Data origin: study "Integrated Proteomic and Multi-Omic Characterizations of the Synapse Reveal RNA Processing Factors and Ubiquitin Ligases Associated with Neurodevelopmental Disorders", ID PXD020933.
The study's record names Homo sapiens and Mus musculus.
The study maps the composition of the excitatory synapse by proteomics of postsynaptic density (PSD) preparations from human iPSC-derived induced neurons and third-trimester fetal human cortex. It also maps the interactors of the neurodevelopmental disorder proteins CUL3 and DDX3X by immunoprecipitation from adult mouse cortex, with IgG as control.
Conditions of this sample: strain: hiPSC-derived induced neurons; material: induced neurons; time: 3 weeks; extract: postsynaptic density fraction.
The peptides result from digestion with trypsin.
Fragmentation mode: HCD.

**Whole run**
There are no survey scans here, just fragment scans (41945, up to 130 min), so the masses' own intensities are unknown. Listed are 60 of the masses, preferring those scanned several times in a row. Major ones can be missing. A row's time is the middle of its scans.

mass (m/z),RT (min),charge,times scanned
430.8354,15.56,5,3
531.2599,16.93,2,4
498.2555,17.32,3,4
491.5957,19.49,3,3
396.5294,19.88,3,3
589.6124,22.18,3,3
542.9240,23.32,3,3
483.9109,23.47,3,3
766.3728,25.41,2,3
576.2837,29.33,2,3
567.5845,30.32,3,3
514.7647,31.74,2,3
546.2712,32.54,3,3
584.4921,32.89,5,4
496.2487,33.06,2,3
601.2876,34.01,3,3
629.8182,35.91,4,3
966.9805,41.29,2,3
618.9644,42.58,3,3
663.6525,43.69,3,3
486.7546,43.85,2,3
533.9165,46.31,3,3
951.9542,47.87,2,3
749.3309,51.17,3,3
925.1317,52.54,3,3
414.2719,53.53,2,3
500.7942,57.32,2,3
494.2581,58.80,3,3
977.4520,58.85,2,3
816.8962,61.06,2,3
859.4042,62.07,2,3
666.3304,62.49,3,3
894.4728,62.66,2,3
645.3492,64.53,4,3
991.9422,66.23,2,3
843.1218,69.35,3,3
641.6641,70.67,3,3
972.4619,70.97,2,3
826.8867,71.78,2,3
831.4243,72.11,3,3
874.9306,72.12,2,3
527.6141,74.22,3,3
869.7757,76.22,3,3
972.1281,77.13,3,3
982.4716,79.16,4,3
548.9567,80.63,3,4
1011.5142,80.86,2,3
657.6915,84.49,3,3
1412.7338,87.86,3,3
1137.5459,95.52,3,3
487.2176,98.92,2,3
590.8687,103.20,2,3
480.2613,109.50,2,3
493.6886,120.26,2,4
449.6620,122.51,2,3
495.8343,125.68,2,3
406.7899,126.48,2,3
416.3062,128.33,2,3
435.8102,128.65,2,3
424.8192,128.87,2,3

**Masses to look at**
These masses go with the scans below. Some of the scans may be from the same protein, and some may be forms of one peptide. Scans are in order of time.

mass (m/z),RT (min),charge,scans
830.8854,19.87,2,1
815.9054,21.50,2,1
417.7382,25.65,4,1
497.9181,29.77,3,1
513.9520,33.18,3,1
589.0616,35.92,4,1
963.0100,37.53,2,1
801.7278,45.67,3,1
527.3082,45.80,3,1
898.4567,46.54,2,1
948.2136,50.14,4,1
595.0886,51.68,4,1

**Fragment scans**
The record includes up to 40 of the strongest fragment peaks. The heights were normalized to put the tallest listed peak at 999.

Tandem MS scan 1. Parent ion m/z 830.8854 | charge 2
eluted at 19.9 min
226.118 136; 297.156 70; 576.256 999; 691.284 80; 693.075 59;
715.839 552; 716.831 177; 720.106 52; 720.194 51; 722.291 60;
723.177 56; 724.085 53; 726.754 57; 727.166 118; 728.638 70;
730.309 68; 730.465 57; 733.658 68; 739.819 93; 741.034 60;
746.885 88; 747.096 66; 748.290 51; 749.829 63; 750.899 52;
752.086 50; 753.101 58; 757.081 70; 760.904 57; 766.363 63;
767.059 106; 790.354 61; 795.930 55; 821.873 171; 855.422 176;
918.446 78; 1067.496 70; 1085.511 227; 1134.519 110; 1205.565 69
Peptide call: ETPQASEKVDPGSC(cam)R
ID confidence: very strong, 99%
Could also be: none
Fragment assignments:
226.118 136 <int PQ>; 297.156 70 <int PQA>; 576.256 999 <y5>; 691.284 80 <y6>; 693.075 59 <unknown>;
715.839 552 <y13(2+)>; 716.831 177 <unknown>; 720.106 52 <unknown>; 720.194 51 <unknown>; 722.291 60 <unknown>;
723.177 56 <unknown>; 724.085 53 <unknown>; 726.754 57 <unknown>; 727.166 118 <unknown>; 728.638 70 <unknown>;
730.309 68 <unknown>; 730.465 57 <unknown>; 733.658 68 <unknown>; 739.819 93 <unknown>; 741.034 60 <unknown>;
746.885 88 <unknown>; 747.096 66 <unknown>; 748.290 51 <unknown>; 749.829 63 <unknown>; 750.899 52 <unknown>;
752.086 50 <unknown>; 753.101 58 <unknown>; 757.081 70 <unknown>; 760.904 57 <unknown>; 766.363 63 <y14(2+)>;
767.059 106 <unknown>; 790.354 61 <y7>; 795.930 55 <unknown>; 821.873 171 <prec-H2O(2+)>; 855.422 176 <unknown>;
918.446 78 <y8>; 1067.496 70 <b10-H2O>; 1085.511 227 <b10>; 1134.519 110 <y10>; 1205.565 69 <y11>

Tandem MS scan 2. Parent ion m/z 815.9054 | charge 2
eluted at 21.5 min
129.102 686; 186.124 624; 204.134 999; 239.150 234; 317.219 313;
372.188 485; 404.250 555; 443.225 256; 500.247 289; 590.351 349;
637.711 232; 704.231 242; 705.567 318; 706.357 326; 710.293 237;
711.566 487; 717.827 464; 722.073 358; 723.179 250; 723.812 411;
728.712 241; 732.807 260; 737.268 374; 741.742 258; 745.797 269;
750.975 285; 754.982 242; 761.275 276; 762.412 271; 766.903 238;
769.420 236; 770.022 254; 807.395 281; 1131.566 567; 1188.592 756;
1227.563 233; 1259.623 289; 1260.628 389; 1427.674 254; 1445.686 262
Peptide call: GKADAGPSGQGDSVSIGK
ID confidence: very strong, 99%
Could also be: none
Fragment assignments:
129.102 686 <y1-H2O>; 186.124 624 <b2>; 204.134 999 <y2>; 239.150 234 <b3-H2O>; 317.219 313 <y3>;
372.188 485 <b4>; 404.250 555 <y4>; 443.225 256 <b5>; 500.247 289 <b6>; 590.351 349 <y6>;
637.711 232 <unknown>; 704.231 242 <unknown>; 705.567 318 <unknown>; 706.357 326 <unknown>; 710.293 237 <unknown>;
711.566 487 <unknown>; 717.827 464 <unknown>; 722.073 358 <unknown>; 723.179 250 <unknown>; 723.812 411 <unknown>;
728.712 241 <unknown>; 732.807 260 <unknown>; 737.268 374 <unknown>; 741.742 258 <unknown>; 745.797 269 <unknown>;
750.975 285 <unknown>; 754.982 242 <unknown>; 761.275 276 <unknown>; 762.412 271 <unknown>; 766.903 238 <unknown>;
769.420 236 <unknown>; 770.022 254 <unknown>; 807.395 281 <prec-NH3(2+)>; 1131.566 567 <y12>; 1188.592 756 <y13>;
1227.563 233 <b14>; 1259.623 289 <y14>; 1260.628 389 <y14 iso1>; 1427.674 254 <b16>; 1445.686 262 <y16>

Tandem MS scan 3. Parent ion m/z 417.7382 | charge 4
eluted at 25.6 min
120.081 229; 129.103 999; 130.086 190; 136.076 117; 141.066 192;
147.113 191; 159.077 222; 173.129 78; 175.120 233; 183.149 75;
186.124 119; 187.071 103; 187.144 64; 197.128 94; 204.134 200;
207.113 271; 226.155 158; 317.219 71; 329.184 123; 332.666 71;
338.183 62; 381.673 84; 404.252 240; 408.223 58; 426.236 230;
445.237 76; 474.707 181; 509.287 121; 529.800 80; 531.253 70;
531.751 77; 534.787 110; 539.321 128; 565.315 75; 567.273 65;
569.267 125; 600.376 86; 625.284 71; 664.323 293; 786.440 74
Peptide call: KAEPLASGKGEPVSLGK
ID confidence: very strong, 99%
Could also be: none
Fragment assignments:
120.081 229 <unknown>; 129.103 999 <y1-H2O>; 130.086 190 <y1-NH3>; 136.076 117 <unknown>; 141.066 192 <unknown>;
147.113 191 <y1>; 159.077 222 <unknown>; 173.129 78 <unknown>; 175.120 233 <unknown>; 183.149 75 <unknown>;
186.124 119 <y2-H2O>; 187.071 103 <unknown>; 187.144 64 <unknown>; 197.128 94 <unknown>; 204.134 200 <y2>;
207.113 271 <unknown>; 226.155 158 <unknown>; 317.219 71 <y3>; 329.184 123 <b3>; 332.666 71 <unknown>;
338.183 62 <unknown>; 381.673 84 <unknown>; 404.252 240 <y4>; 408.223 58 <b4-H2O>; 426.236 230 <b4>;
445.237 76 <unknown>; 474.707 181 <unknown>; 509.287 121 <unknown>; 529.800 80 <y11(2+)>; 531.253 70 <unknown>;
531.751 77 <unknown>; 534.787 110 <b11(2+)>; 539.321 128 <b5>; 565.315 75 <y12(2+)>; 567.273 65 <unknown>;
569.267 125 <unknown>; 600.376 86 <y6>; 625.284 71 <unknown>; 664.323 293 <unknown>; 786.440 74 <y8>

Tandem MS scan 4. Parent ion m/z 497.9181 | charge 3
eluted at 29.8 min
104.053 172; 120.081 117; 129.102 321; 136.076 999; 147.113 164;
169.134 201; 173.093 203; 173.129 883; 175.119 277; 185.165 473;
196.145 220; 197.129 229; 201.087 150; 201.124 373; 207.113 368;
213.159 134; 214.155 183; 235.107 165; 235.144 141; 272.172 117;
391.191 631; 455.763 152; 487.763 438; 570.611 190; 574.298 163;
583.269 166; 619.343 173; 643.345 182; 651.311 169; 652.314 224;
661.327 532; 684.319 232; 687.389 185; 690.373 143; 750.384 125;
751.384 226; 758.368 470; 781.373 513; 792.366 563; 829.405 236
Peptide call: AEPVSSTEASSLGQK with an M+1 precursor
ID confidence: moderate, 80%
Could also be: none of these - very weak, 20%
Fragment assignments:
104.053 172 <unknown>; 120.081 117 <unknown>; 129.102 321 <y1-H2O>; 136.076 999 <unknown>; 147.113 164 <y1>;
169.134 201 <unknown>; 173.093 203 <a2>; 173.129 883 <unknown>; 175.119 277 <unknown>; 185.165 473 <unknown>;
196.145 220 <unknown>; 197.129 229 <unknown>; 201.087 150 <b2>; 201.124 373 <unknown>; 207.113 368 <unknown>;
213.159 134 <unknown>; 214.155 183 <unknown>; 235.107 165 <unknown>; 235.144 141 <unknown>; 272.172 117 <unknown>;
391.191 631 <unknown>; 455.763 152 <unknown>; 487.763 438 <unknown>; 570.611 190 <unknown>; 574.298 163 <unknown>;
583.269 166 <unknown>; 619.343 173 <y6>; 643.345 182 <unknown>; 651.311 169 <unknown>; 652.314 224 <unknown>;
661.327 532 <unknown>; 684.319 232 <unknown>; 687.389 185 <unknown>; 690.373 143 <y7>; 750.384 125 <unknown>;
751.384 226 <unknown>; 758.368 470 <unknown>; 781.373 513 <unknown>; 792.366 563 <unknown>; 829.405 236 <unknown>

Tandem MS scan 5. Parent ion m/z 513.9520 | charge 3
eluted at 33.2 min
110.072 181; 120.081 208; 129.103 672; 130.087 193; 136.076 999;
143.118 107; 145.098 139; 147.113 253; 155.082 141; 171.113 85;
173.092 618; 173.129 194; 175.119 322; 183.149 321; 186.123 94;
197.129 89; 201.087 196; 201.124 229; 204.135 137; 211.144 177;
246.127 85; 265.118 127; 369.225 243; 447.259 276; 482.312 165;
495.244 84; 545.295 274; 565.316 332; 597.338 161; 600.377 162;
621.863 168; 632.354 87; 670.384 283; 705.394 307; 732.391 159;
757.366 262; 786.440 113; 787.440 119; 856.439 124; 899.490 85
Relative to scan 3, the neutral mass is about 128.09 Da lighter. Recurring here: scan 3's y1, y2, y6, y8 and y12(2+).
Peptide call: AEPLASGKGEPVSLGK
ID confidence: strong, 90%
Could also be: none
Fragment assignments:
110.072 181 <unknown>; 120.081 208 <unknown>; 129.103 672 <y1-H2O>; 130.087 193 <y1-NH3>; 136.076 999 <unknown>;
143.118 107 <unknown>; 145.098 139 <unknown>; 147.113 253 <y1>; 155.082 141 <unknown>; 171.113 85 <unknown>;
173.092 618 <a2>; 173.129 194 <unknown>; 175.119 322 <unknown>; 183.149 321 <unknown>; 186.123 94 <y2-H2O>;
197.129 89 <unknown>; 201.087 196 <b2>; 201.124 229 <unknown>; 204.135 137 <y2>; 211.144 177 <unknown>;
246.127 85 <unknown>; 265.118 127 <unknown>; 369.225 243 <unknown>; 447.259 276 <y14(3+)>; 482.312 165 <unknown>;
495.244 84 <unknown>; 545.295 274 <unknown>; 565.316 332 <y12(2+)>; 597.338 161 <unknown>; 600.377 162 <y6>;
621.863 168 <y13(2+)>; 632.354 87 <unknown>; 670.384 283 <y14(2+)>; 705.394 307 <unknown>; 732.391 159 <unknown>;
757.366 262 <unknown>; 786.440 113 <y8>; 787.440 119 <unknown>; 856.439 124 <unknown>; 899.490 85 <unknown>

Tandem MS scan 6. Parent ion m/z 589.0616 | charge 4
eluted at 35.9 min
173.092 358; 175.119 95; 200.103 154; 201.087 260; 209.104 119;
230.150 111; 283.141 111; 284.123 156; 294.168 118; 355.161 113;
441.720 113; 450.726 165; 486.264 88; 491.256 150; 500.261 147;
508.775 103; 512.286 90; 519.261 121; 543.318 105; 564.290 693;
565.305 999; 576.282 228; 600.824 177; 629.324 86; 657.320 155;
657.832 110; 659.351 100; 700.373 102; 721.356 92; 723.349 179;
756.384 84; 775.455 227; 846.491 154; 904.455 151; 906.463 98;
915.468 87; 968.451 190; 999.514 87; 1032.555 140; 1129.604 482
Peptide call: AETKLPGQEGAAAPGEAGAVC(cam)LKK
ID confidence: strong, 90%
Could also be: none
Fragment assignments:
173.092 358 <a2>; 175.119 95 <unknown>; 200.103 154 <int GAA>; 201.087 260 <b2>; 209.104 119 <unknown>;
230.150 111 <int TK>; 283.141 111 <int PGQ>; 284.123 156 <b3-H2O>; 294.168 118 <unknown>; 355.161 113 <int APGE>;
441.720 113 <unknown>; 450.726 165 <unknown>; 486.264 88 <unknown>; 491.256 150 <unknown>; 500.261 147 <unknown>;
508.775 103 <unknown>; 512.286 90 <unknown>; 519.261 121 <unknown>; 543.318 105 <b5>; 564.290 693 <unknown>;
565.305 999 <y11(2+)>; 576.282 228 <unknown>; 600.824 177 <y12(2+)>; 629.324 86 <unknown>; 657.320 155 <unknown>;
657.832 110 <unknown>; 659.351 100 <unknown>; 700.373 102 <y15(2+)>; 721.356 92 <unknown>; 723.349 179 <unknown>;
756.384 84 <y16-NH3(2+)>; 775.455 227 <y7>; 846.491 154 <y8>; 904.455 151 <unknown>; 906.463 98 <unknown>;
915.468 87 <unknown>; 968.451 190 <unknown>; 999.514 87 <unknown>; 1032.555 140 <y10>; 1129.604 482 <y11>
Another precursor seems to contribute: HRPHEVGSVQWAGSTFGPM(ox)QK (4+), giving 294.168 b2, 519.261 y4, 576.282 y5, 657.320 b5, 723.349 y6, 968.451 y9, 999.514 b9

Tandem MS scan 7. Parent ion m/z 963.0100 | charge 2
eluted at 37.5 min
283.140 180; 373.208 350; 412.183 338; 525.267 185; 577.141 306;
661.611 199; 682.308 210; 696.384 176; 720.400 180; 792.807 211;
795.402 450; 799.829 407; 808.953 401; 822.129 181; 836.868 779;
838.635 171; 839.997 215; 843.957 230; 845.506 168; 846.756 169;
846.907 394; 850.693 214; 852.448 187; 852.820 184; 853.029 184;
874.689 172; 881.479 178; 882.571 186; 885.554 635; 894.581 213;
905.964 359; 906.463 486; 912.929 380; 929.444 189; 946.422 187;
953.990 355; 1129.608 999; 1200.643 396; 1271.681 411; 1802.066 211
Peptide call: LPGQEGAAAPGEAGAVC(cam)LKK with an M+1 precursor
ID confidence: strong, 90%
Could also be: none
Fragment assignments:
283.140 180 <int PGQ>; 373.208 350 <unknown>; 412.183 338 <int PGQE>; 525.267 185 <b5>; 577.141 306 <unknown>;
661.611 199 <unknown>; 682.308 210 <unknown>; 696.384 176 <unknown>; 720.400 180 <unknown>; 792.807 211 <unknown>;
795.402 450 <b9>; 799.829 407 <unknown>; 808.953 401 <unknown>; 822.129 181 <unknown>; 836.868 779 <unknown>;
838.635 171 <unknown>; 839.997 215 <unknown>; 843.957 230 <unknown>; 845.506 168 <unknown>; 846.756 169 <unknown>;
846.907 394 <unknown>; 850.693 214 <unknown>; 852.448 187 <unknown>; 852.820 184 <unknown>; 853.029 184 <unknown>;
874.689 172 <unknown>; 881.479 178 <unknown>; 882.571 186 <unknown>; 885.554 635 <unknown>; 894.581 213 <unknown>;
905.964 359 <y19(2+)>; 906.463 486 <y19(2+) iso1>; 912.929 380 <unknown>; 929.444 189 <unknown>; 946.422 187 <unknown>;
953.990 355 <prec-NH3(2+)>; 1129.608 999 <y11>; 1200.643 396 <y12>; 1271.681 411 <y13>; 1802.066 211 <unknown>

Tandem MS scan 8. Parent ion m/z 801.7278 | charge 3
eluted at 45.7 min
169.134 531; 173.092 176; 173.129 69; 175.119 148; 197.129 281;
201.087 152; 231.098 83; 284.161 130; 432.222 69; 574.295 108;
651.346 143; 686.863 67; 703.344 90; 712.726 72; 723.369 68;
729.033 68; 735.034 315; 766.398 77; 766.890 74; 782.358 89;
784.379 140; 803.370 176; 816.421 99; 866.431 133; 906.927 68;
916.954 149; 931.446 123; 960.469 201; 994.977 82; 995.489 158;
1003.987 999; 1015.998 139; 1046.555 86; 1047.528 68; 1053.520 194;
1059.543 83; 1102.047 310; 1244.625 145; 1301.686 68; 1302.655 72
Peptide call: AEPVSSTEASSLGQKDLEAAGAER
ID confidence: very strong, 99%
Could also be: none
Fragment assignments:
169.134 531 <int PV-CO>; 173.092 176 <a2>; 173.129 69 <unknown>; 175.119 148 <y1>; 197.129 281 <int PV>;
201.087 152 <b2>; 231.098 83 <int TE>; 284.161 130 <int PVS>; 432.222 69 <y4>; 574.295 108 <y6>;
651.346 143 <unknown>; 686.863 67 <unknown>; 703.344 90 <y7>; 712.726 72 <unknown>; 723.369 68 <unknown>;
729.033 68 <unknown>; 735.034 315 <y22(3+)>; 766.398 77 <unknown>; 766.890 74 <unknown>; 782.358 89 <unknown>;
784.379 140 <unknown>; 803.370 176 <unknown>; 816.421 99 <y8>; 866.431 133 <y17(2+)>; 906.927 68 <b18-NH3(2+)>;
916.954 149 <y18(2+)>; 931.446 123 <y9>; 960.469 201 <y19(2+)>; 994.977 82 <y20-H2O(2+)>; 995.489 158 <unknown>;
1003.987 999 <y20(2+)>; 1015.998 139 <unknown>; 1046.555 86 <unknown>; 1047.528 68 <unknown>; 1053.520 194 <y21(2+)>;
1059.543 83 <y10>; 1102.047 310 <y22(2+)>; 1244.625 145 <y12>; 1301.686 68 <unknown>; 1302.655 72 <unknown>

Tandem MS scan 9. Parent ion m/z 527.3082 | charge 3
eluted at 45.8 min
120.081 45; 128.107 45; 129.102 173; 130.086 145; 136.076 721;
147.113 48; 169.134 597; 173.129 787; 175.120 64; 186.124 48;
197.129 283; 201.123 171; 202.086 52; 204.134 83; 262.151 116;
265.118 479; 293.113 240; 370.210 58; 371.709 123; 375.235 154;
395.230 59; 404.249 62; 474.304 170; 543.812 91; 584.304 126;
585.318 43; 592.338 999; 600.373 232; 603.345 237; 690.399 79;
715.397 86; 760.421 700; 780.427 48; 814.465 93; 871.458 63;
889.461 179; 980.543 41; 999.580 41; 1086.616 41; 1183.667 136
Peptide call: TVPVPSGKVDPVSLGK
ID confidence: very strong, 99%
Could also be: none
Fragment assignments:
120.081 45 <unknown>; 128.107 45 <unknown>; 129.102 173 <y1-H2O>; 130.086 145 <y1-NH3>; 136.076 721 <unknown>;
147.113 48 <y1>; 169.134 597 <unknown>; 173.129 787 <a2>; 175.120 64 <unknown>; 186.124 48 <y2-H2O>;
197.129 283 <unknown>; 201.123 171 <b2>; 202.086 52 <unknown>; 204.134 83 <y2>; 262.151 116 <unknown>;
265.118 479 <unknown>; 293.113 240 <unknown>; 370.210 58 <int PSGK>; 371.709 123 <unknown>; 375.235 154 <unknown>;
395.230 59 <unknown>; 404.249 62 <y4>; 474.304 170 <unknown>; 543.812 91 <y11(2+)>; 584.304 126 <int PSGKVD>;
585.318 43 <unknown>; 592.338 999 <y12(2+)>; 600.373 232 <y6>; 603.345 237 <unknown>; 690.399 79 <y14(2+)>;
715.397 86 <y7>; 760.421 700 <unknown>; 780.427 48 <unknown>; 814.465 93 <y8>; 871.458 63 <unknown>;
889.461 179 <unknown>; 980.543 41 <b10>; 999.580 41 <y10>; 1086.616 41 <y11>; 1183.667 136 <y12>

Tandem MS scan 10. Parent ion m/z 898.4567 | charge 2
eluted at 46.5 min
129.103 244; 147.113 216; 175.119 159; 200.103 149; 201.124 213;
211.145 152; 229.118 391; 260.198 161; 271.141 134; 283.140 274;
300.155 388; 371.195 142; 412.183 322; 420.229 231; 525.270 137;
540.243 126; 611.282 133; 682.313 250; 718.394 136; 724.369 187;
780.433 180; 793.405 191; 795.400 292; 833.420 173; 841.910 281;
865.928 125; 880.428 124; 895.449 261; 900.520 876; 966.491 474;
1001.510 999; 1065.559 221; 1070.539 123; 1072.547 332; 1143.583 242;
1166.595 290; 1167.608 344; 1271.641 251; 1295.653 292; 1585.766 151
Peptide call: LPGQEGAAAPGEAGAVC(cam)LK
ID confidence: very strong, 99%
Could also be: none
Fragment assignments:
129.103 244 <y1-H2O>; 147.113 216 <y1>; 175.119 159 <unknown>; 200.103 149 <int GAA>; 201.124 213 <unknown>;
211.145 152 <b2>; 229.118 391 <unknown>; 260.198 161 <y2>; 271.141 134 <int GAAA>; 283.140 274 <int PGQ>;
300.155 388 <unknown>; 371.195 142 <unknown>; 412.183 322 <int PGQE>; 420.229 231 <y3>; 525.270 137 <b5>;
540.243 126 <int PGQEGA>; 611.282 133 <unknown>; 682.313 250 <unknown>; 718.394 136 <y7>; 724.369 187 <b8>;
780.433 180 <unknown>; 793.405 191 <unknown>; 795.400 292 <b9>; 833.420 173 <unknown>; 841.910 281 <y18(2+)>;
865.928 125 <unknown>; 880.428 124 <unknown>; 895.449 261 <unknown>; 900.520 876 <unknown>; 966.491 474 <unknown>;
1001.510 999 <y10>; 1065.559 221 <unknown>; 1070.539 123 <unknown>; 1072.547 332 <y11>; 1143.583 242 <y12>;
1166.595 290 <unknown>; 1167.608 344 <unknown>; 1271.641 251 <y14>; 1295.653 292 <unknown>; 1585.766 151 <y17>
Another precursor seems to contribute: VEAAQETVADYQQTIK (2+), giving 229.118 b2, 300.155 b3, 371.195 b4, 895.449 y7, 966.491 y8, 1065.559 y9, 1295.653 y11

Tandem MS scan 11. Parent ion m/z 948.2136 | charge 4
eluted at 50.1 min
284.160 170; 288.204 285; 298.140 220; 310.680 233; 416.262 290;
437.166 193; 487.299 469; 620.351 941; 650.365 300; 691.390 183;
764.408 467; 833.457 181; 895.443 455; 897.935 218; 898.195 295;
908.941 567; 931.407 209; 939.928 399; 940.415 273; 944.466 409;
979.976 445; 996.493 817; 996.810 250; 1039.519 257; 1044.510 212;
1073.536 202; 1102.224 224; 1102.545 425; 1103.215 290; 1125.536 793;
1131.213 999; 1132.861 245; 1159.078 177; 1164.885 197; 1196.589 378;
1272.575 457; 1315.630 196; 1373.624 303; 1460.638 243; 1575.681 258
Peptide call: AEPVSSTEASSLGQKDLEAAGAERSPC(cam)PEAAAPPPGPR with an M+2 precursor
ID confidence: moderate, 80%
Could also be: AEPVSSTEASSLGQ(deam)KDLEAAGAERSPC(cam)PEAAAPPPGPR with an M+1 precursor - very weak, 5%
The 1 Da shift has two readings: isotope or deamidation.
Fragment assignments under the best match:
284.160 170 <int PVS>; 288.204 285 <unknown>; 298.140 220 <b3>; 310.680 233 <y6(2+)>; 416.262 290 <unknown>;
437.166 193 <unknown>; 487.299 469 <unknown>; 620.351 941 <y6>; 650.365 300 <unknown>; 691.390 183 <y7>;
764.408 467 <unknown>; 833.457 181 <y9>; 895.443 455 <unknown>; 897.935 218 <unknown>; 898.195 295 <unknown>;
908.941 567 <y18(2+)>; 931.407 209 <unknown>; 939.928 399 <unknown>; 940.415 273 <unknown>; 944.466 409 <y19(2+)>;
979.976 445 <y20(2+)>; 996.493 817 <y30(3+)>; 996.810 250 <unknown>; 1039.519 257 <y31(3+)>; 1044.510 212 <y21(2+)>;
1073.536 202 <unknown>; 1102.224 224 <unknown>; 1102.545 425 <unknown>; 1103.215 290 <unknown>; 1125.536 793 <unknown>;
1131.213 999 <y34(3+)>; 1132.861 245 <unknown>; 1159.078 177 <unknown>; 1164.885 197 <unknown>; 1196.589 378 <y36(3+)>;
1272.575 457 <unknown>; 1315.630 196 <unknown>; 1373.624 303 <unknown>; 1460.638 243 <unknown>; 1575.681 258 <unknown>

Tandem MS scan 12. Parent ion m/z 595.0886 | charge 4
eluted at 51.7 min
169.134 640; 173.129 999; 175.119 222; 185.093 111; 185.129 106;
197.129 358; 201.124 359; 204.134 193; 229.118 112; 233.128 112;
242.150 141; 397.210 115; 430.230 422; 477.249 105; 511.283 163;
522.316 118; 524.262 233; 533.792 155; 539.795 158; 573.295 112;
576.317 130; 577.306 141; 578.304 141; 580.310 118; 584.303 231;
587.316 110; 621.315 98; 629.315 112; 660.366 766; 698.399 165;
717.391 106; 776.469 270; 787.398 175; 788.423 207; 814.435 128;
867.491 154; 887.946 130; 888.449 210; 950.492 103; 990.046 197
Peptide call: TVPVPSGKVDPVSLGKAEAIPEGK with an M+2 precursor
ID confidence: strong, 90%
Could also be: none
Fragment assignments:
169.134 640 <unknown>; 173.129 999 <a2>; 175.119 222 <unknown>; 185.093 111 <unknown>; 185.129 106 <unknown>;
197.129 358 <unknown>; 201.124 359 <b2>; 204.134 193 <y2>; 229.118 112 <unknown>; 233.128 112 <unknown>;
242.150 141 <unknown>; 397.210 115 <int IPEG>; 430.230 422 <y4>; 477.249 105 <unknown>; 511.283 163 <unknown>;
522.316 118 <unknown>; 524.262 233 <unknown>; 533.792 155 <unknown>; 539.795 158 <unknown>; 573.295 112 <unknown>;
576.317 130 <unknown>; 577.306 141 <unknown>; 578.304 141 <unknown>; 580.310 118 <unknown>; 584.303 231 <int PSGKVD>;
587.316 110 <unknown>; 621.315 98 <unknown>; 629.315 112 <unknown>; 660.366 766 <y20(3+)>; 698.399 165 <y14(2+)>;
717.391 106 <unknown>; 776.469 270 <unknown>; 787.398 175 <unknown>; 788.423 207 <unknown>; 814.435 128 <y8>;
867.491 154 <unknown>; 887.946 130 <unknown>; 888.449 210 <unknown>; 950.492 103 <unknown>; 990.046 197 <y20(2+)>

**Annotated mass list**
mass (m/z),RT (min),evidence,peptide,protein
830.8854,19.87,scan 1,ETPQASEKVDPGSC(cam)R,GPRIN1
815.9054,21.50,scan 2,GKADAGPSGQGDSVSIGK,GPRIN1
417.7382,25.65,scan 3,KAEPLASGKGEPVSLGK,GPRIN1
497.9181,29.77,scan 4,AEPVSSTEASSLGQK with an M+1 precursor (uncertain),"GPRIN1, if the peptide is right"
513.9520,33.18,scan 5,AEPLASGKGEPVSLGK,GPRIN1
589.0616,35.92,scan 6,AETKLPGQEGAAAPGEAGAVC(cam)LKK,GPRIN1
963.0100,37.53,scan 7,LPGQEGAAAPGEAGAVC(cam)LKK with an M+1 precursor,GPRIN1
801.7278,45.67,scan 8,AEPVSSTEASSLGQKDLEAAGAER,GPRIN1
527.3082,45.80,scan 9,TVPVPSGKVDPVSLGK,GPRIN1
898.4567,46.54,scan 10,LPGQEGAAAPGEAGAVC(cam)LK,GPRIN1
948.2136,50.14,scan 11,AEPVSSTEASSLGQKDLEAAGAERSPC(cam)PEAAAPPPGPR with an M+2 precursor (uncertain),GPRIN1
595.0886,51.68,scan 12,TVPVPSGKVDPVSLGKAEAIPEGK with an M+2 precursor,GPRIN1

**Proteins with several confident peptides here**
- Scans 1, 2, 3, 5, 6, 7, 8, 9, 10, 11 and 12: 11 peptides of G protein-regulated inducer of neurite outgrowth 1 (GPRIN1, Q7Z2K8). These scans cover residues 557-574, 582-605, 638-693 and 752-789 of its 1008 residues. Scan 4 may belong here too.